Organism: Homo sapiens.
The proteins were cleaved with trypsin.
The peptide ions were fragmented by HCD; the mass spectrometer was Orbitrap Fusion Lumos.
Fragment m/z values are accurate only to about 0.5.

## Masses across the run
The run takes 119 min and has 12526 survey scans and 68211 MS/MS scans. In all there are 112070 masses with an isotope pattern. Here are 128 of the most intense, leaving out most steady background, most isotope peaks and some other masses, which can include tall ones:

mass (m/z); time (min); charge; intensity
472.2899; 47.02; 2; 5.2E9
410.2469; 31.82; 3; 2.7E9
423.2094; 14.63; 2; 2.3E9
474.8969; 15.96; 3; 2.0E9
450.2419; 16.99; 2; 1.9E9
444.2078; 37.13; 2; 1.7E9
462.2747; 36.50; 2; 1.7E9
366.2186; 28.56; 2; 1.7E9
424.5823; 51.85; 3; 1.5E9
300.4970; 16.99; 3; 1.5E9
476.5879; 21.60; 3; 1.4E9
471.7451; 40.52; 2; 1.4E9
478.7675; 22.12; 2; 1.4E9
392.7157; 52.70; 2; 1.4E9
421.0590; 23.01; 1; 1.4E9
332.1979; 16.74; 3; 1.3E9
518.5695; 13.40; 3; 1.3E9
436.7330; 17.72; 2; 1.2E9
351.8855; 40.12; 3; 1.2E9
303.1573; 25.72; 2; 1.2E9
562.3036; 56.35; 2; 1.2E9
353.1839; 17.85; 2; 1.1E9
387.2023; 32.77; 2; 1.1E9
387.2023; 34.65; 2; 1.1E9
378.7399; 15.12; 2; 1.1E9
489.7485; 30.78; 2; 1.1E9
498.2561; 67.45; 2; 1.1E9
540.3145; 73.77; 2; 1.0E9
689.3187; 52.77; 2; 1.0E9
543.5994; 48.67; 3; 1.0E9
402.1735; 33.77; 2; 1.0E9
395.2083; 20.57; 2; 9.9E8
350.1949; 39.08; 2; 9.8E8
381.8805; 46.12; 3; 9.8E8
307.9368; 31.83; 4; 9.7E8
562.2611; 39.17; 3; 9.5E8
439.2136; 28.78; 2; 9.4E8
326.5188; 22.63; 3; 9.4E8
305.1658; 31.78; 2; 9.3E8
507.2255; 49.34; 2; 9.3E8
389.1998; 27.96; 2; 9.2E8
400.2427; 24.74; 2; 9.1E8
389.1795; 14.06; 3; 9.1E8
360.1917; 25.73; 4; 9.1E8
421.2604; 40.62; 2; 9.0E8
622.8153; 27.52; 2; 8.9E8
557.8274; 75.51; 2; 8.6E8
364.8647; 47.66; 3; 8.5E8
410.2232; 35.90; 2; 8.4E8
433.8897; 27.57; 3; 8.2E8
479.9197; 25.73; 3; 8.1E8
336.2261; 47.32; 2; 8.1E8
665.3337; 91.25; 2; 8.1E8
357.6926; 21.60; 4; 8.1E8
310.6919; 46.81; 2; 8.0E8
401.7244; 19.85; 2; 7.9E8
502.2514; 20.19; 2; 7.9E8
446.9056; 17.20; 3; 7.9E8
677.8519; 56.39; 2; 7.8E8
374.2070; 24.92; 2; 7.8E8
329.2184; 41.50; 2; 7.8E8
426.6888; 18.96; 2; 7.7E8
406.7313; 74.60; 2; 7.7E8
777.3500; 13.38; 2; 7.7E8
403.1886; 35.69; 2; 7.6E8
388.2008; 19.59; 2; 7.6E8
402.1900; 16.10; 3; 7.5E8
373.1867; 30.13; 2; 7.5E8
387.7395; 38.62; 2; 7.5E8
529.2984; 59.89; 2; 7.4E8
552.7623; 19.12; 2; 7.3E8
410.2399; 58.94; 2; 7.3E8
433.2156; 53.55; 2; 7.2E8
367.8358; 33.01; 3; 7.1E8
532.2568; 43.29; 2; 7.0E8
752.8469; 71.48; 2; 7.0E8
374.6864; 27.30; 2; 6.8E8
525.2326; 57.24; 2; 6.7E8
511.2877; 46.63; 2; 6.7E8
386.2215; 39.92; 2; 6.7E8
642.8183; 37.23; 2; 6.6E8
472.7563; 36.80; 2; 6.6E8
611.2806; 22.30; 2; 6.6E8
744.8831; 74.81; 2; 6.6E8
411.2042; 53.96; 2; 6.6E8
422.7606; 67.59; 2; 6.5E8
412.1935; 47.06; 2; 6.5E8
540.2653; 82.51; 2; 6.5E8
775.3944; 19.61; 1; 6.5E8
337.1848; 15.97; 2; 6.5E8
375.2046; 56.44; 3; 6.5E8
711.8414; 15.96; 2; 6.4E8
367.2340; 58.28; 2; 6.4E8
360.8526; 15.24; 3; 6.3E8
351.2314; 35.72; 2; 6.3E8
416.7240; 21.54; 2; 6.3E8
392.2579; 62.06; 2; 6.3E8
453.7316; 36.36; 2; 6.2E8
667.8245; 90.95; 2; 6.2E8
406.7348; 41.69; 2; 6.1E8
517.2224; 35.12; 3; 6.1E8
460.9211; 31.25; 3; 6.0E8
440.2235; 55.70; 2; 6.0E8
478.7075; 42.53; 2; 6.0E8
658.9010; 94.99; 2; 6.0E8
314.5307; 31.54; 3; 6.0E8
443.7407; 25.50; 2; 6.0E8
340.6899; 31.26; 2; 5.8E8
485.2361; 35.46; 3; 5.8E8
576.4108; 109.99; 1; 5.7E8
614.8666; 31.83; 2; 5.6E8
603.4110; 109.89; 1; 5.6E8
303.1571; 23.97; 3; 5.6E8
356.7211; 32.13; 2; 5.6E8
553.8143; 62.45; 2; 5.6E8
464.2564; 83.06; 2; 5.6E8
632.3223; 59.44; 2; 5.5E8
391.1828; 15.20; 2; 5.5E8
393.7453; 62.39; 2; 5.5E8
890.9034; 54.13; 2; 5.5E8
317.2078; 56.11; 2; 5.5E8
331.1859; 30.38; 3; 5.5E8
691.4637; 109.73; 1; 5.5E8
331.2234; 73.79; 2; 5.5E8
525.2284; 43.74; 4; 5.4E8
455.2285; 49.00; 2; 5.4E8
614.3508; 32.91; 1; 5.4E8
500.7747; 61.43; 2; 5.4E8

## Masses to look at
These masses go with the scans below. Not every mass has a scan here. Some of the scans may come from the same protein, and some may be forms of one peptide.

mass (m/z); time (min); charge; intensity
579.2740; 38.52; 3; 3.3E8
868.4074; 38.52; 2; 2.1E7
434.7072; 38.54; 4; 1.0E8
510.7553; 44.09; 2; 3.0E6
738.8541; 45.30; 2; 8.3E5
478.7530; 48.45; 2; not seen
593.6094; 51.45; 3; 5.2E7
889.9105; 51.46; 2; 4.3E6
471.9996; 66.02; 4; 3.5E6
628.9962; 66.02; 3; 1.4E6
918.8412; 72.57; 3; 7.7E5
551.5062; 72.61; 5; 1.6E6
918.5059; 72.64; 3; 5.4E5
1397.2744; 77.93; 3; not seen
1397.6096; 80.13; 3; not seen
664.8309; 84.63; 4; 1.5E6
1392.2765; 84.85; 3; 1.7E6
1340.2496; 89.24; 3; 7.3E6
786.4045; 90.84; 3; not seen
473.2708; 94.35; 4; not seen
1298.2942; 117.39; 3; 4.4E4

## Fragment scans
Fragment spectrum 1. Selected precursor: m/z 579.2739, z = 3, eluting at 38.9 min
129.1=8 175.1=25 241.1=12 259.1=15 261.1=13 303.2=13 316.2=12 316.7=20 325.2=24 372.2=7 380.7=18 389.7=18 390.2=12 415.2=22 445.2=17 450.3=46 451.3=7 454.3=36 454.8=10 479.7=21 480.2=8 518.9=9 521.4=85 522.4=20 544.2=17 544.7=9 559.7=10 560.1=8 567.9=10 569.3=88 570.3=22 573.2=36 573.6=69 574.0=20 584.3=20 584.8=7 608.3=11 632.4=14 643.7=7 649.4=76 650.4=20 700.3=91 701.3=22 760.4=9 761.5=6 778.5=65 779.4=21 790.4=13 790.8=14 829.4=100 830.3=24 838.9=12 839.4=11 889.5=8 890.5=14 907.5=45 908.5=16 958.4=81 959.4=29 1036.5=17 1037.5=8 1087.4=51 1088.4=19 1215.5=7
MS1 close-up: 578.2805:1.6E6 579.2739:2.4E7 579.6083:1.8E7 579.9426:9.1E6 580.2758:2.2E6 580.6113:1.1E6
Assignments: 129.1 a1, 175.1 y1, 261.1 y4++, 303.2 y2, 325.2 b3, 389.7 y6++, 415.2 b7++, 445.2 y7-H2O++, 450.3 y3, 451.3 y3 iso1, 454.3 b4 or y7++, 479.7 b8++, 518.9 y8++, 521.4 y4, 522.4 y4 iso1, 544.2 b9++, 569.3 b5, 570.3 b5 iso1, 573.6 precursor-H2O+++, 584.3 y9++, 608.3 b10++, 632.4 y5-NH3, 643.7 b11++, 649.4 y5, 650.4 y5 iso1, 700.3 b6, 701.3 b6 iso1, 760.4 y6-H2O, 778.5 y6, 779.4 y6 iso1, 790.8 y13++, 829.4 b7, 830.3 b7 iso1, 889.5 y7-H2O, 890.5 y7-NH3, 907.5 y7, 908.5 y7 iso1, 958.4 b8, 959.4 b8 iso1, 1036.5 y8, 1037.5 y8 iso1, 1087.4 b9, 1088.4 b9 iso1, 1215.5 b10
Top candidate: RPAEDMEEEQAFKR (0.99)

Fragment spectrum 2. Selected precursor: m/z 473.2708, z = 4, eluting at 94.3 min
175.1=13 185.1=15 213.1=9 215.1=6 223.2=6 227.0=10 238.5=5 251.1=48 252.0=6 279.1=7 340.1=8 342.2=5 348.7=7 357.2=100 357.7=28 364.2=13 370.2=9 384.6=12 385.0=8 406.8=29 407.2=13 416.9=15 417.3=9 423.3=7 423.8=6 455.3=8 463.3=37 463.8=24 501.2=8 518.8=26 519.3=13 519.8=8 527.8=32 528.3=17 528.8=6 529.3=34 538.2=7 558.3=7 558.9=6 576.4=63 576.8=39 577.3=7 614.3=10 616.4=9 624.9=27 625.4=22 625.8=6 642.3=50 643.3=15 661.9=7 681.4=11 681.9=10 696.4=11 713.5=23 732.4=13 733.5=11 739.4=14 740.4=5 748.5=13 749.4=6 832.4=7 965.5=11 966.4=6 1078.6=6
Assignments: 175.1 y1, 251.1 a2, 279.1 b2, 357.2 y6++, 364.2 a3, 370.2 b6++, 384.6 y10+++, 406.8 y7++, 417.3 y11+++, 463.3 y8++, 518.8 y9-H2O++, 527.8 y9++, 529.3 b4, 576.4 y10++, 614.3 a5, 616.4 y5, 624.9 y11++, 642.3 b5, 643.3 b5 iso1, 681.4 y12++, 696.4 y6-NH3, 713.5 y6, 739.4 b6, 740.4 b6 iso1, 965.5 b8, 966.4 b8 iso1, 1078.6 b9
Top candidate: DYLHLPPEIVPATLRR (0.99)

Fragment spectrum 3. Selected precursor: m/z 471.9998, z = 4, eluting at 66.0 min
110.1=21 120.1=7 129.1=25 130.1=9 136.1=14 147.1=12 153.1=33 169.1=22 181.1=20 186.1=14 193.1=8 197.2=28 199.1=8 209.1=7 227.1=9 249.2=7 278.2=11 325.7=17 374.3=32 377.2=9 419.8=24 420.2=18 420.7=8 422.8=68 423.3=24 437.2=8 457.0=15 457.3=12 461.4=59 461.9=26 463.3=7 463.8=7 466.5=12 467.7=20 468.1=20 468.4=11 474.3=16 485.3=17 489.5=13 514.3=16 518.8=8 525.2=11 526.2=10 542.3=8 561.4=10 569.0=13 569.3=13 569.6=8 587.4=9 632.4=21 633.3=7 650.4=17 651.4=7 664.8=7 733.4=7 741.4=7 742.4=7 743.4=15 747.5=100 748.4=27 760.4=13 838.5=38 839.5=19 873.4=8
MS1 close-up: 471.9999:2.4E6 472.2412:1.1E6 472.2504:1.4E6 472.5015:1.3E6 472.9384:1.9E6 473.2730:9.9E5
Assignments: 110.1 imm(H), 129.1 y1-H2O, 147.1 y1, 153.1 a1, 181.1 b1, 278.2 y2 or b2, 377.2 y3, 419.8 y7++, 467.7 precursor-H2O++++, 514.3 y4, 569.3 y15+++, 741.4 y6, 838.5 y7, 839.5 y7 iso1
Top candidate: [Carbamyl]-HPELADKNVPNLHVMK (0.85)

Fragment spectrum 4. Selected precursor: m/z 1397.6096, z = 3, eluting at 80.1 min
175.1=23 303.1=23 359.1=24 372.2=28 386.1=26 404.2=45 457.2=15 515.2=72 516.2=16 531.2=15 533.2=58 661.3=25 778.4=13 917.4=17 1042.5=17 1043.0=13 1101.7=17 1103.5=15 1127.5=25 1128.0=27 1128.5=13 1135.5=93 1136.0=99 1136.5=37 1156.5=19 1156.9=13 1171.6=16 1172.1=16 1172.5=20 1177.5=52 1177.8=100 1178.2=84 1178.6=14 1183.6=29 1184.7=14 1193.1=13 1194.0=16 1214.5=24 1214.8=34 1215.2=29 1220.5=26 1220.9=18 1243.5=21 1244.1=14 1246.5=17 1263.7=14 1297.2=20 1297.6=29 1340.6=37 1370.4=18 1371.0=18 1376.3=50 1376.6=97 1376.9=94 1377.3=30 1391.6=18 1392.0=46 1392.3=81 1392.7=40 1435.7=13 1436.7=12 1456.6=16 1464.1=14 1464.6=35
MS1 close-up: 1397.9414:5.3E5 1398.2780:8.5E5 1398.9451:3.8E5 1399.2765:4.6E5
Assignments: none
Top candidate: unidentified

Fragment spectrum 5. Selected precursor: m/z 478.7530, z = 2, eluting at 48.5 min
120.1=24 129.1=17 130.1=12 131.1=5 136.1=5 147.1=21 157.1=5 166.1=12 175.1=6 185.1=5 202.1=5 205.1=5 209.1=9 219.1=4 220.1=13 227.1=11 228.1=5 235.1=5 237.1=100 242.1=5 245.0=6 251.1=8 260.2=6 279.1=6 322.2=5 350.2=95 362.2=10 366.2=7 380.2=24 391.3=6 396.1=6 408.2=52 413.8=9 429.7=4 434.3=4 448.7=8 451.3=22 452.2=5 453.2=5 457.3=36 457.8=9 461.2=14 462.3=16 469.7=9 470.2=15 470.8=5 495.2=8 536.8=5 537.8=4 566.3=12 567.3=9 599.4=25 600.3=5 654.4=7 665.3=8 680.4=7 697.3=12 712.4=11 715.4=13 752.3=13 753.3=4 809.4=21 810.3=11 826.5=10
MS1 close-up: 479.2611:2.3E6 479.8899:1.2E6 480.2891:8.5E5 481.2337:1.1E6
Assignments: 129.1 y1-H2O, 131.1 b1, 147.1 y1, 227.1 b2-H2O, 242.1 y2-H2O, 245.0 b2, 260.2 y2, 391.3 y3, 413.8 y7++, 462.3 y4, 469.7 precursor-H2O++, 495.2 b4, 566.3 b5, 599.4 y5, 600.3 y5 iso1, 680.4 b6-NH3, 697.3 b6, 712.4 y6, 826.5 y7
Top candidate: [Carbamyl]-SNLHAMIK (0.80)

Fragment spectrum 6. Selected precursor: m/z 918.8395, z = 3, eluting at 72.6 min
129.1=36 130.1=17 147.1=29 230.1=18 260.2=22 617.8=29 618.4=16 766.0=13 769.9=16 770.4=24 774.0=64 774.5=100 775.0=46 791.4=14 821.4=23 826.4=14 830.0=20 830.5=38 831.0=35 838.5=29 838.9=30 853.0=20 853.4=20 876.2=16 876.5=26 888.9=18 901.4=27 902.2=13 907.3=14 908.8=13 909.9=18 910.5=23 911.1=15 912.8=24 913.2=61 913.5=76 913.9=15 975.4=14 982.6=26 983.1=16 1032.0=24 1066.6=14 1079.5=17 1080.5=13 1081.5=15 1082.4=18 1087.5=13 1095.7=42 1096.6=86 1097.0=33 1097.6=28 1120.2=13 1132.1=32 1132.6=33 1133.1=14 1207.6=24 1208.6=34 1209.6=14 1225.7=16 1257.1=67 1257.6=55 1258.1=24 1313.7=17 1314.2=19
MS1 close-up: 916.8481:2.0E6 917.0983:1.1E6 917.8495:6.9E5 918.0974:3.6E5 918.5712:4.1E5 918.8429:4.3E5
Assignments: 774.5 y14++, 791.4 b7, 838.5 y15++ or y22+++, 876.5 y23+++, 982.6 y17++ or y9-NH3, 1032.0 y18++, 1079.5 b9, 1080.5 b9 iso1, 1096.6 y10, 1097.0 y19++, 1132.6 y20++, 1207.6 b10, 1225.7 y11, 1257.1 y22++, 1314.2 y23++
Top candidate: KLSYAEVC[Carbamidomethyl]QKPPKEPSSVLVQ[Deamidated]PLR (0.40); or KLSYAEVC[Carbamidomethyl]Q[Deamidated]KPPKEPSSVLVQPLR (0.25)

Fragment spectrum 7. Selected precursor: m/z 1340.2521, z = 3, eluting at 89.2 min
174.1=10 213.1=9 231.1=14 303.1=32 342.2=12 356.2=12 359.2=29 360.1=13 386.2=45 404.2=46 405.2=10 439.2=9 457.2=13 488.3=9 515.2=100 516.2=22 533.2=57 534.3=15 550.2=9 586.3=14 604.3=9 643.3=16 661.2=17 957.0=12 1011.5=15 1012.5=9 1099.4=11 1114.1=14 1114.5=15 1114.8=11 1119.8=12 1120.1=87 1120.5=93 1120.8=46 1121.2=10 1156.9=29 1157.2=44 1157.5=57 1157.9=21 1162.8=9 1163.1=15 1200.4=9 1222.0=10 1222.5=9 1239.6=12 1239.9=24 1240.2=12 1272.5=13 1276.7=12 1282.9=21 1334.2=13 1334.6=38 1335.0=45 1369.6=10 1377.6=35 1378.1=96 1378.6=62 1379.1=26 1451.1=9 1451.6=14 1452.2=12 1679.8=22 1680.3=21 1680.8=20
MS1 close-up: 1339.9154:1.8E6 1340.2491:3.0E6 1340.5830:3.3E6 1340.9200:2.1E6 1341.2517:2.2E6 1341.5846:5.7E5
Assignments: 604.3 y5-H2O, 1011.5 y8, 1012.5 y8 iso1, 1120.1 y29+++, 1157.5 y20++, 1162.8 y30+++, 1222.0 y21++, 1239.6 y32+++, 1272.5 y22++, 1334.6 precursor-H2O+++, 1378.1 y24++, 1451.6 y25++
Top candidate: [Carbamyl]-METEQPEETFPNTETNGEFGKRPAEDMEEEQAFK (0.35)

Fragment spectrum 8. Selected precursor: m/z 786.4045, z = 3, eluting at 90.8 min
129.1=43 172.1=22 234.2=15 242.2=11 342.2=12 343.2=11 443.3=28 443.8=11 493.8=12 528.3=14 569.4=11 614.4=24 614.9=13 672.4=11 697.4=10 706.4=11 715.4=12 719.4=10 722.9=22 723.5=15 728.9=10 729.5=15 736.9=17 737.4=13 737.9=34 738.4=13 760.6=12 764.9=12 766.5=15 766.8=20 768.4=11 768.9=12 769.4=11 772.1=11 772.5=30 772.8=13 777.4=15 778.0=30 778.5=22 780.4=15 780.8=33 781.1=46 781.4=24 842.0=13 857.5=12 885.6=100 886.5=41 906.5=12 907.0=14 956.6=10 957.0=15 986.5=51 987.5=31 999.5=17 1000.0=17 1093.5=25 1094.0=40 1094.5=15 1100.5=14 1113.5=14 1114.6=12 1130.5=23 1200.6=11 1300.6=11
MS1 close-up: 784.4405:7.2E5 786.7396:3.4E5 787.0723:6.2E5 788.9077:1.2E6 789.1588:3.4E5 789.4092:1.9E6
Assignments: 129.1 y1-H2O, 172.1 b1, 234.2 y2, 342.2 b3-H2O, 443.3 y8++ or y4-NH3, 493.8 y9++, 528.3 b4-H2O, 614.4 y11++, 729.5 y13++ or y19+++, 736.9 b12++, 737.9 b19+++, 778.0 y14++, 780.8 precursor-H2O+++, 842.0 y15++, 885.6 y8 or b15++, 907.0 y16++, 986.5 y9, 987.5 y9 iso1, 999.5 y17++, 1094.0 y19++, 1113.5 b9-NH3, 1130.5 b9
Top candidate: [Carbamyl]-QSTWEKPDDLKTPAEQLLSK (0.85)

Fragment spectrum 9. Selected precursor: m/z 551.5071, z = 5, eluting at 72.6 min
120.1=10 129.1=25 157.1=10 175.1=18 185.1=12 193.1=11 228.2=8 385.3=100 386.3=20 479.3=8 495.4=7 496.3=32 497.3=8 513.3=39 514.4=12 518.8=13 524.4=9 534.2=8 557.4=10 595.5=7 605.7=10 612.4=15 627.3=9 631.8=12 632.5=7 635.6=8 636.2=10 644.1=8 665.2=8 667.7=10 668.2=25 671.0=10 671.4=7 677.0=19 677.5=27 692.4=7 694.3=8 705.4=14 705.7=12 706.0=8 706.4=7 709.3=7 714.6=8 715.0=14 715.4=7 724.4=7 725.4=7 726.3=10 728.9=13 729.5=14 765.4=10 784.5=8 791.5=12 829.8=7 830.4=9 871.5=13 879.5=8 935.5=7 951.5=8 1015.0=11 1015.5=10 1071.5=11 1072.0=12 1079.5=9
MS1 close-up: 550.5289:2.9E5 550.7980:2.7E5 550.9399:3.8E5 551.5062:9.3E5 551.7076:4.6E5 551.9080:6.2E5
Assignments: 175.1 y1, 193.1 y3++, 385.3 y3, 386.3 y3 iso1, 495.4 y4-H2O, 496.3 y4-NH3, 497.3 y4-NH3 iso1, 513.3 y4, 514.4 y4 iso1, 612.4 y5, 677.0 y12++, 692.4 b6, 715.0 b19+++, 765.4 b13++, 791.5 b7, 830.4 b14++, 951.5 b8, 1015.0 b18++, 1071.5 b19++, 1079.5 b9
Top candidate: KLSYAEVC[Carbamidomethyl]QKPPKEPSSVLVQPLR (0.99)

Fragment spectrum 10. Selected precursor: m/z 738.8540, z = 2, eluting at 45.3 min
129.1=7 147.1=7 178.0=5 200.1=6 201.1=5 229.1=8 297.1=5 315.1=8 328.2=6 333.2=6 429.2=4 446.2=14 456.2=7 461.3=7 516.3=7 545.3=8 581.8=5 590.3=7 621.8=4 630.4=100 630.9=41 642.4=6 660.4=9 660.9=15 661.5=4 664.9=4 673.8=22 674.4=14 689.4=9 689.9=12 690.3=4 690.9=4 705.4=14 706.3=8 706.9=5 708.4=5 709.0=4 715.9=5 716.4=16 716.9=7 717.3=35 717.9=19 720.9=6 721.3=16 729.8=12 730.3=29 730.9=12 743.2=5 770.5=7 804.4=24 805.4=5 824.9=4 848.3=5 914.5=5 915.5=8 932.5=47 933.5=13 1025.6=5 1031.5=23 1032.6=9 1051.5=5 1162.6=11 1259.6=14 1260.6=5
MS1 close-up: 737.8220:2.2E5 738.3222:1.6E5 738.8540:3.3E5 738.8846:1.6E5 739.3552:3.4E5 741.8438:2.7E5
Assignments: 129.1 y1-H2O, 147.1 y1, 200.1 b2-H2O, 297.1 b3-H2O, 315.1 b3, 333.2 y3, 429.2 b4-NH3, 446.2 b4, 461.3 y4, 516.3 y9++, 545.3 b5, 581.8 y10++, 590.3 y5, 630.4 y11++, 664.9 y12-H2O++, 673.8 y12++, 705.4 y6, 706.3 y6 iso1, 729.8 precursor-H2O++, 804.4 y7, 805.4 y7 iso1, 914.5 y8-H2O, 915.5 y8-NH3, 932.5 y8, 933.5 y8 iso1, 1031.5 y9, 1032.6 y9 iso1, 1162.6 y10, 1259.6 y11, 1260.6 y11 iso1
Top candidate: [Carbamyl]-SSPMVQVDEKGEK (0.85)

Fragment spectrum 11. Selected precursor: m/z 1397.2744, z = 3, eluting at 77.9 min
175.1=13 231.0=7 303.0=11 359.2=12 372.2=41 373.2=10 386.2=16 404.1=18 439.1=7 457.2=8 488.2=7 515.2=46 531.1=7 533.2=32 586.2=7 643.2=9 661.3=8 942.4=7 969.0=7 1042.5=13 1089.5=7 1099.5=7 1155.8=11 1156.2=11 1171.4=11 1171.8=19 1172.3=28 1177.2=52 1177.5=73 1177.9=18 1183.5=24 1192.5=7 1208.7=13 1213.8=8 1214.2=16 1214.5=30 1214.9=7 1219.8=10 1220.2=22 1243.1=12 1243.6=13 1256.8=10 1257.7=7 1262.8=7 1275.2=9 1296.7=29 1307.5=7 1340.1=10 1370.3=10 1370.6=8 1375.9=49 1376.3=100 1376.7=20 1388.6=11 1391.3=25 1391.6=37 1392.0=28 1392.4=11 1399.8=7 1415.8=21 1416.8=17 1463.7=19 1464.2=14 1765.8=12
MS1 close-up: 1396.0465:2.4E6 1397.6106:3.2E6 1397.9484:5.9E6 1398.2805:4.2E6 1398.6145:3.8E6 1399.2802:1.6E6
Assignments: 175.1 y1, 303.0 b2 or y2, 386.2 b3-H2O, 404.1 b3, 515.2 b4-H2O, 533.2 b4, 643.2 b5-H2O, 661.3 b5, 969.0 y16++, 1042.5 y17++, 1099.5 b9-H2O, 1155.8 b20++, 1177.5 y30+++, 1183.5 y9, 1192.5 y20++, 1219.8 b21++ or y31+++, 1243.1 y21++, 1296.7 b33+++ or y33+++, 1307.5 y22++, 1391.6 precursor-H2O+++, 1463.7 y25++
Top candidate: [Acetyl]-METEQPEETFPNTETNGEFGKRPAEDM[Oxidation]EEEQAFKR (0.90)

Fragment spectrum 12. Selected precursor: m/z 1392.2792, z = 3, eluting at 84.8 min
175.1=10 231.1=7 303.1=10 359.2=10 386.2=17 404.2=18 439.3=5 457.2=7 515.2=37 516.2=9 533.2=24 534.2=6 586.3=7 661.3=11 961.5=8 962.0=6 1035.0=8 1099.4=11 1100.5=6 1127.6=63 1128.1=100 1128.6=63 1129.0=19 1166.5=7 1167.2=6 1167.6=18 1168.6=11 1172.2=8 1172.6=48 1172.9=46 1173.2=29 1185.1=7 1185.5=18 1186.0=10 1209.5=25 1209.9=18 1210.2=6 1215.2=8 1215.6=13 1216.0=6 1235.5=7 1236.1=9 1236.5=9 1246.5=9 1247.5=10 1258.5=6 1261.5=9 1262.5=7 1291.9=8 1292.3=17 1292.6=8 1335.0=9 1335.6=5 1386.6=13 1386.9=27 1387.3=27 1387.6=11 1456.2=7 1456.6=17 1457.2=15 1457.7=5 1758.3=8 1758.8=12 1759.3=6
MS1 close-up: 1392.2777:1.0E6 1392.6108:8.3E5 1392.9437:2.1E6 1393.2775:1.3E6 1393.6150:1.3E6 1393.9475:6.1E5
Assignments: none
Top candidate: no peptide assigned

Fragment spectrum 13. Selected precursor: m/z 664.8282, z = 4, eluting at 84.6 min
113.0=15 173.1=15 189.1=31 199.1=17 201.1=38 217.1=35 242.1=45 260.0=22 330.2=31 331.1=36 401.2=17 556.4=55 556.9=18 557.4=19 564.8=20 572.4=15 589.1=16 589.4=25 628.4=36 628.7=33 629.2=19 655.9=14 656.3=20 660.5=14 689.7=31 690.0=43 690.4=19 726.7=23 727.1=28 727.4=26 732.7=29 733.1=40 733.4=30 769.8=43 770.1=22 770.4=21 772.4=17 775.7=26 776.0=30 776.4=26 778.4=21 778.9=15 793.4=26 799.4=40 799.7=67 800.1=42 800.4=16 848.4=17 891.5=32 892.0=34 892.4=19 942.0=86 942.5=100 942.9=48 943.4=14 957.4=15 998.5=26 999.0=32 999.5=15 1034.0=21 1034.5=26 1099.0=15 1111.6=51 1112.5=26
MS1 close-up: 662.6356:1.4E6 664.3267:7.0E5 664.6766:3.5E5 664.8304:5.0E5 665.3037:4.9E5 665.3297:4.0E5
Assignments: none
Top candidate: not identified

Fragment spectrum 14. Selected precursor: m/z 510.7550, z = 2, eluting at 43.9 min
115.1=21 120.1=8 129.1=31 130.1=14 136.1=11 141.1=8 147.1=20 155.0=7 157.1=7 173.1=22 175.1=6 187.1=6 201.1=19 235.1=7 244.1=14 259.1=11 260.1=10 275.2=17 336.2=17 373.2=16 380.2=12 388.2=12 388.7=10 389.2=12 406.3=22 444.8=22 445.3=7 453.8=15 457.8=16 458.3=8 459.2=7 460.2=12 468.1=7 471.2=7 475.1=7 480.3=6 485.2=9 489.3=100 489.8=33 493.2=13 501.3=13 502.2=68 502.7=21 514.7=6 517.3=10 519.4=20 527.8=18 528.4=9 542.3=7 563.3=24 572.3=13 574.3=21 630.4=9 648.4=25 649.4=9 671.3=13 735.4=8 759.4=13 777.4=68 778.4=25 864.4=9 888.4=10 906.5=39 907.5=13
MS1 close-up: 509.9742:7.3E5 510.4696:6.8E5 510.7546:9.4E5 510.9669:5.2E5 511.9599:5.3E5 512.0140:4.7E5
Assignments: 129.1 y1-H2O, 147.1 y1, 244.1 b2, 373.2 y3, 389.2 y6++, 453.8 y7++, 519.4 b4, 648.4 b5, 759.4 y6-H2O, 777.4 y6, 778.4 y6 iso1, 888.4 y7-H2O, 906.5 y7, 907.5 y7 iso1
Top candidate: NEQM[Oxidation]ELIK (0.99)

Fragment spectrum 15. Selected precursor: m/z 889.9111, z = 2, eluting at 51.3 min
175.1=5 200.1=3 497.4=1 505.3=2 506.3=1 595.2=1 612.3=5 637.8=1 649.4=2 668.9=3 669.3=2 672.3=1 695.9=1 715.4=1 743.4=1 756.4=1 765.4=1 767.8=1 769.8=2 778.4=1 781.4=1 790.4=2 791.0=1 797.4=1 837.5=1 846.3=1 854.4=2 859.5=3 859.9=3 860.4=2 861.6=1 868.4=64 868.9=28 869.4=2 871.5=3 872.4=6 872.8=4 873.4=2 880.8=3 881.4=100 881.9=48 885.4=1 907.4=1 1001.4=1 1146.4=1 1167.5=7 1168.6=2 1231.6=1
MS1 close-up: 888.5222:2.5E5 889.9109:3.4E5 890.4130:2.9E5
Compared with scan 1, the neutral mass is about 43.01 Da heavier. Recurring here: scan 1's y1, y5, y6 and y13++. Shifted by that mass: that scan's b5 to 612.3, b7 to 872.4, b8 to 1001.4.
Assignments: 175.1 y1, 200.1 b1, 612.3 b5, 649.4 y5, 778.4 y6, 790.4 y13++, 872.4 b7, 880.8 precursor-H2O++, 881.9 precursor-NH3++, 1001.4 b8, 1167.5 y9, 1168.6 y9 iso1
Top candidate: [Carbamyl]-RPAEDMEEEQAFKR (0.90)

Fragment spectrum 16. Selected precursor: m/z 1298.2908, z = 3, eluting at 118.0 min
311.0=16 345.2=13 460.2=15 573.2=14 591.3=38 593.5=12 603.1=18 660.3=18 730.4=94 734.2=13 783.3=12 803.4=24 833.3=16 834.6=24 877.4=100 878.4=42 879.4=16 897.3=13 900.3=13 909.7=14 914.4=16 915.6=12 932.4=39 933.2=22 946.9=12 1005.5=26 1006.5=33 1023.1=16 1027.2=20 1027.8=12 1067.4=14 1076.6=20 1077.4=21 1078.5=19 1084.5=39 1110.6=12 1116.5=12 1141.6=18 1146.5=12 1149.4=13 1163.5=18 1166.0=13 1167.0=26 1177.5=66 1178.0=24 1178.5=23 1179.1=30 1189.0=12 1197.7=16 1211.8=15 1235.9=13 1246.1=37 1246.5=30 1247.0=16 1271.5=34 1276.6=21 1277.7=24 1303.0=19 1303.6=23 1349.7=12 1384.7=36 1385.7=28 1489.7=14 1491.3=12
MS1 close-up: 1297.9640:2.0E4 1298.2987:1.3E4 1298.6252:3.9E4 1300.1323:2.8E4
Assignments: none
Top candidate: no confident match

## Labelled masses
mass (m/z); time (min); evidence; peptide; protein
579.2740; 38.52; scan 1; RPAEDMEEEQAFKR; HNRNPK
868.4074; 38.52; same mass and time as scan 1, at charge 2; RPAEDMEEEQAFKR; HNRNPK
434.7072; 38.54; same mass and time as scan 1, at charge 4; RPAEDMEEEQAFKR; HNRNPK
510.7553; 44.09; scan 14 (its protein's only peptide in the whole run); NEQM[Oxidation]ELIK; UST (rests on one peptide)
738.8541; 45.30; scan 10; [Carbamyl]-SSPMVQVDEKGEK; LARP4
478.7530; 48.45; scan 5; [Carbamyl]-SNLHAMIK (uncertain); PRPF40A, if the peptide is right
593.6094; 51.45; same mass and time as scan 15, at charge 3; [Carbamyl]-RPAEDMEEEQAFKR; HNRNPK
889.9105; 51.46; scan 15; [Carbamyl]-RPAEDMEEEQAFKR; HNRNPK
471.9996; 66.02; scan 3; [Carbamyl]-HPELADKNVPNLHVMK; RPS10 (or a close relative)
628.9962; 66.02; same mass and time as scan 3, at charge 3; [Carbamyl]-HPELADKNVPNLHVMK; RPS10 (or a close relative)
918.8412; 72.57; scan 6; KLSYAEVC[Carbamidomethyl]QKPPKEPSSVLVQ[Deamidated]PLR (only a guess); LARP4, if the peptide is right
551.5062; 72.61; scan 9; KLSYAEVC[Carbamidomethyl]QKPPKEPSSVLVQPLR; LARP4
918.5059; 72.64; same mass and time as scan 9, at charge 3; KLSYAEVC[Carbamidomethyl]QKPPKEPSSVLVQPLR; LARP4
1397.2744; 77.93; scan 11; [Acetyl]-METEQPEETFPNTETNGEFGKRPAEDM[Oxidation]EEEQAFKR; HNRNPK
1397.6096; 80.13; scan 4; unknown; -
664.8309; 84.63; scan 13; unknown; -
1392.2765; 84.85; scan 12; unknown; -
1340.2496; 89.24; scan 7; [Carbamyl]-METEQPEETFPNTETNGEFGKRPAEDMEEEQAFK (only a guess); HNRNPK, if the peptide is right
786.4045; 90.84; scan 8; [Carbamyl]-QSTWEKPDDLKTPAEQLLSK; PRPF40A
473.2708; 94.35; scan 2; DYLHLPPEIVPATLRR; RPS10
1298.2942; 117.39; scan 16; unknown; -

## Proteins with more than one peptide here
- Scans 1, 11 and 15: 2 peptides of Heterogeneous nuclear ribonucleoprotein K (HNRNPK, P61978). These scans cover residues 1-35 of its 463 residues. Scan 7 may belong here too.
- Scans 2 and 3: 2 peptides of Small ribosomal subunit protein eS10 (RPS10, P46783). These scans cover residues 32-47 and 81-96 of its 165 residues. 1 of the peptides could also come from a close relative.
- Scans 9 and 10: 2 peptides of La-related protein 4 (LARP4, Q71RC2). These scans cover residues 179-191 and 616-639 of its 724 residues. Scan 6 may belong here too.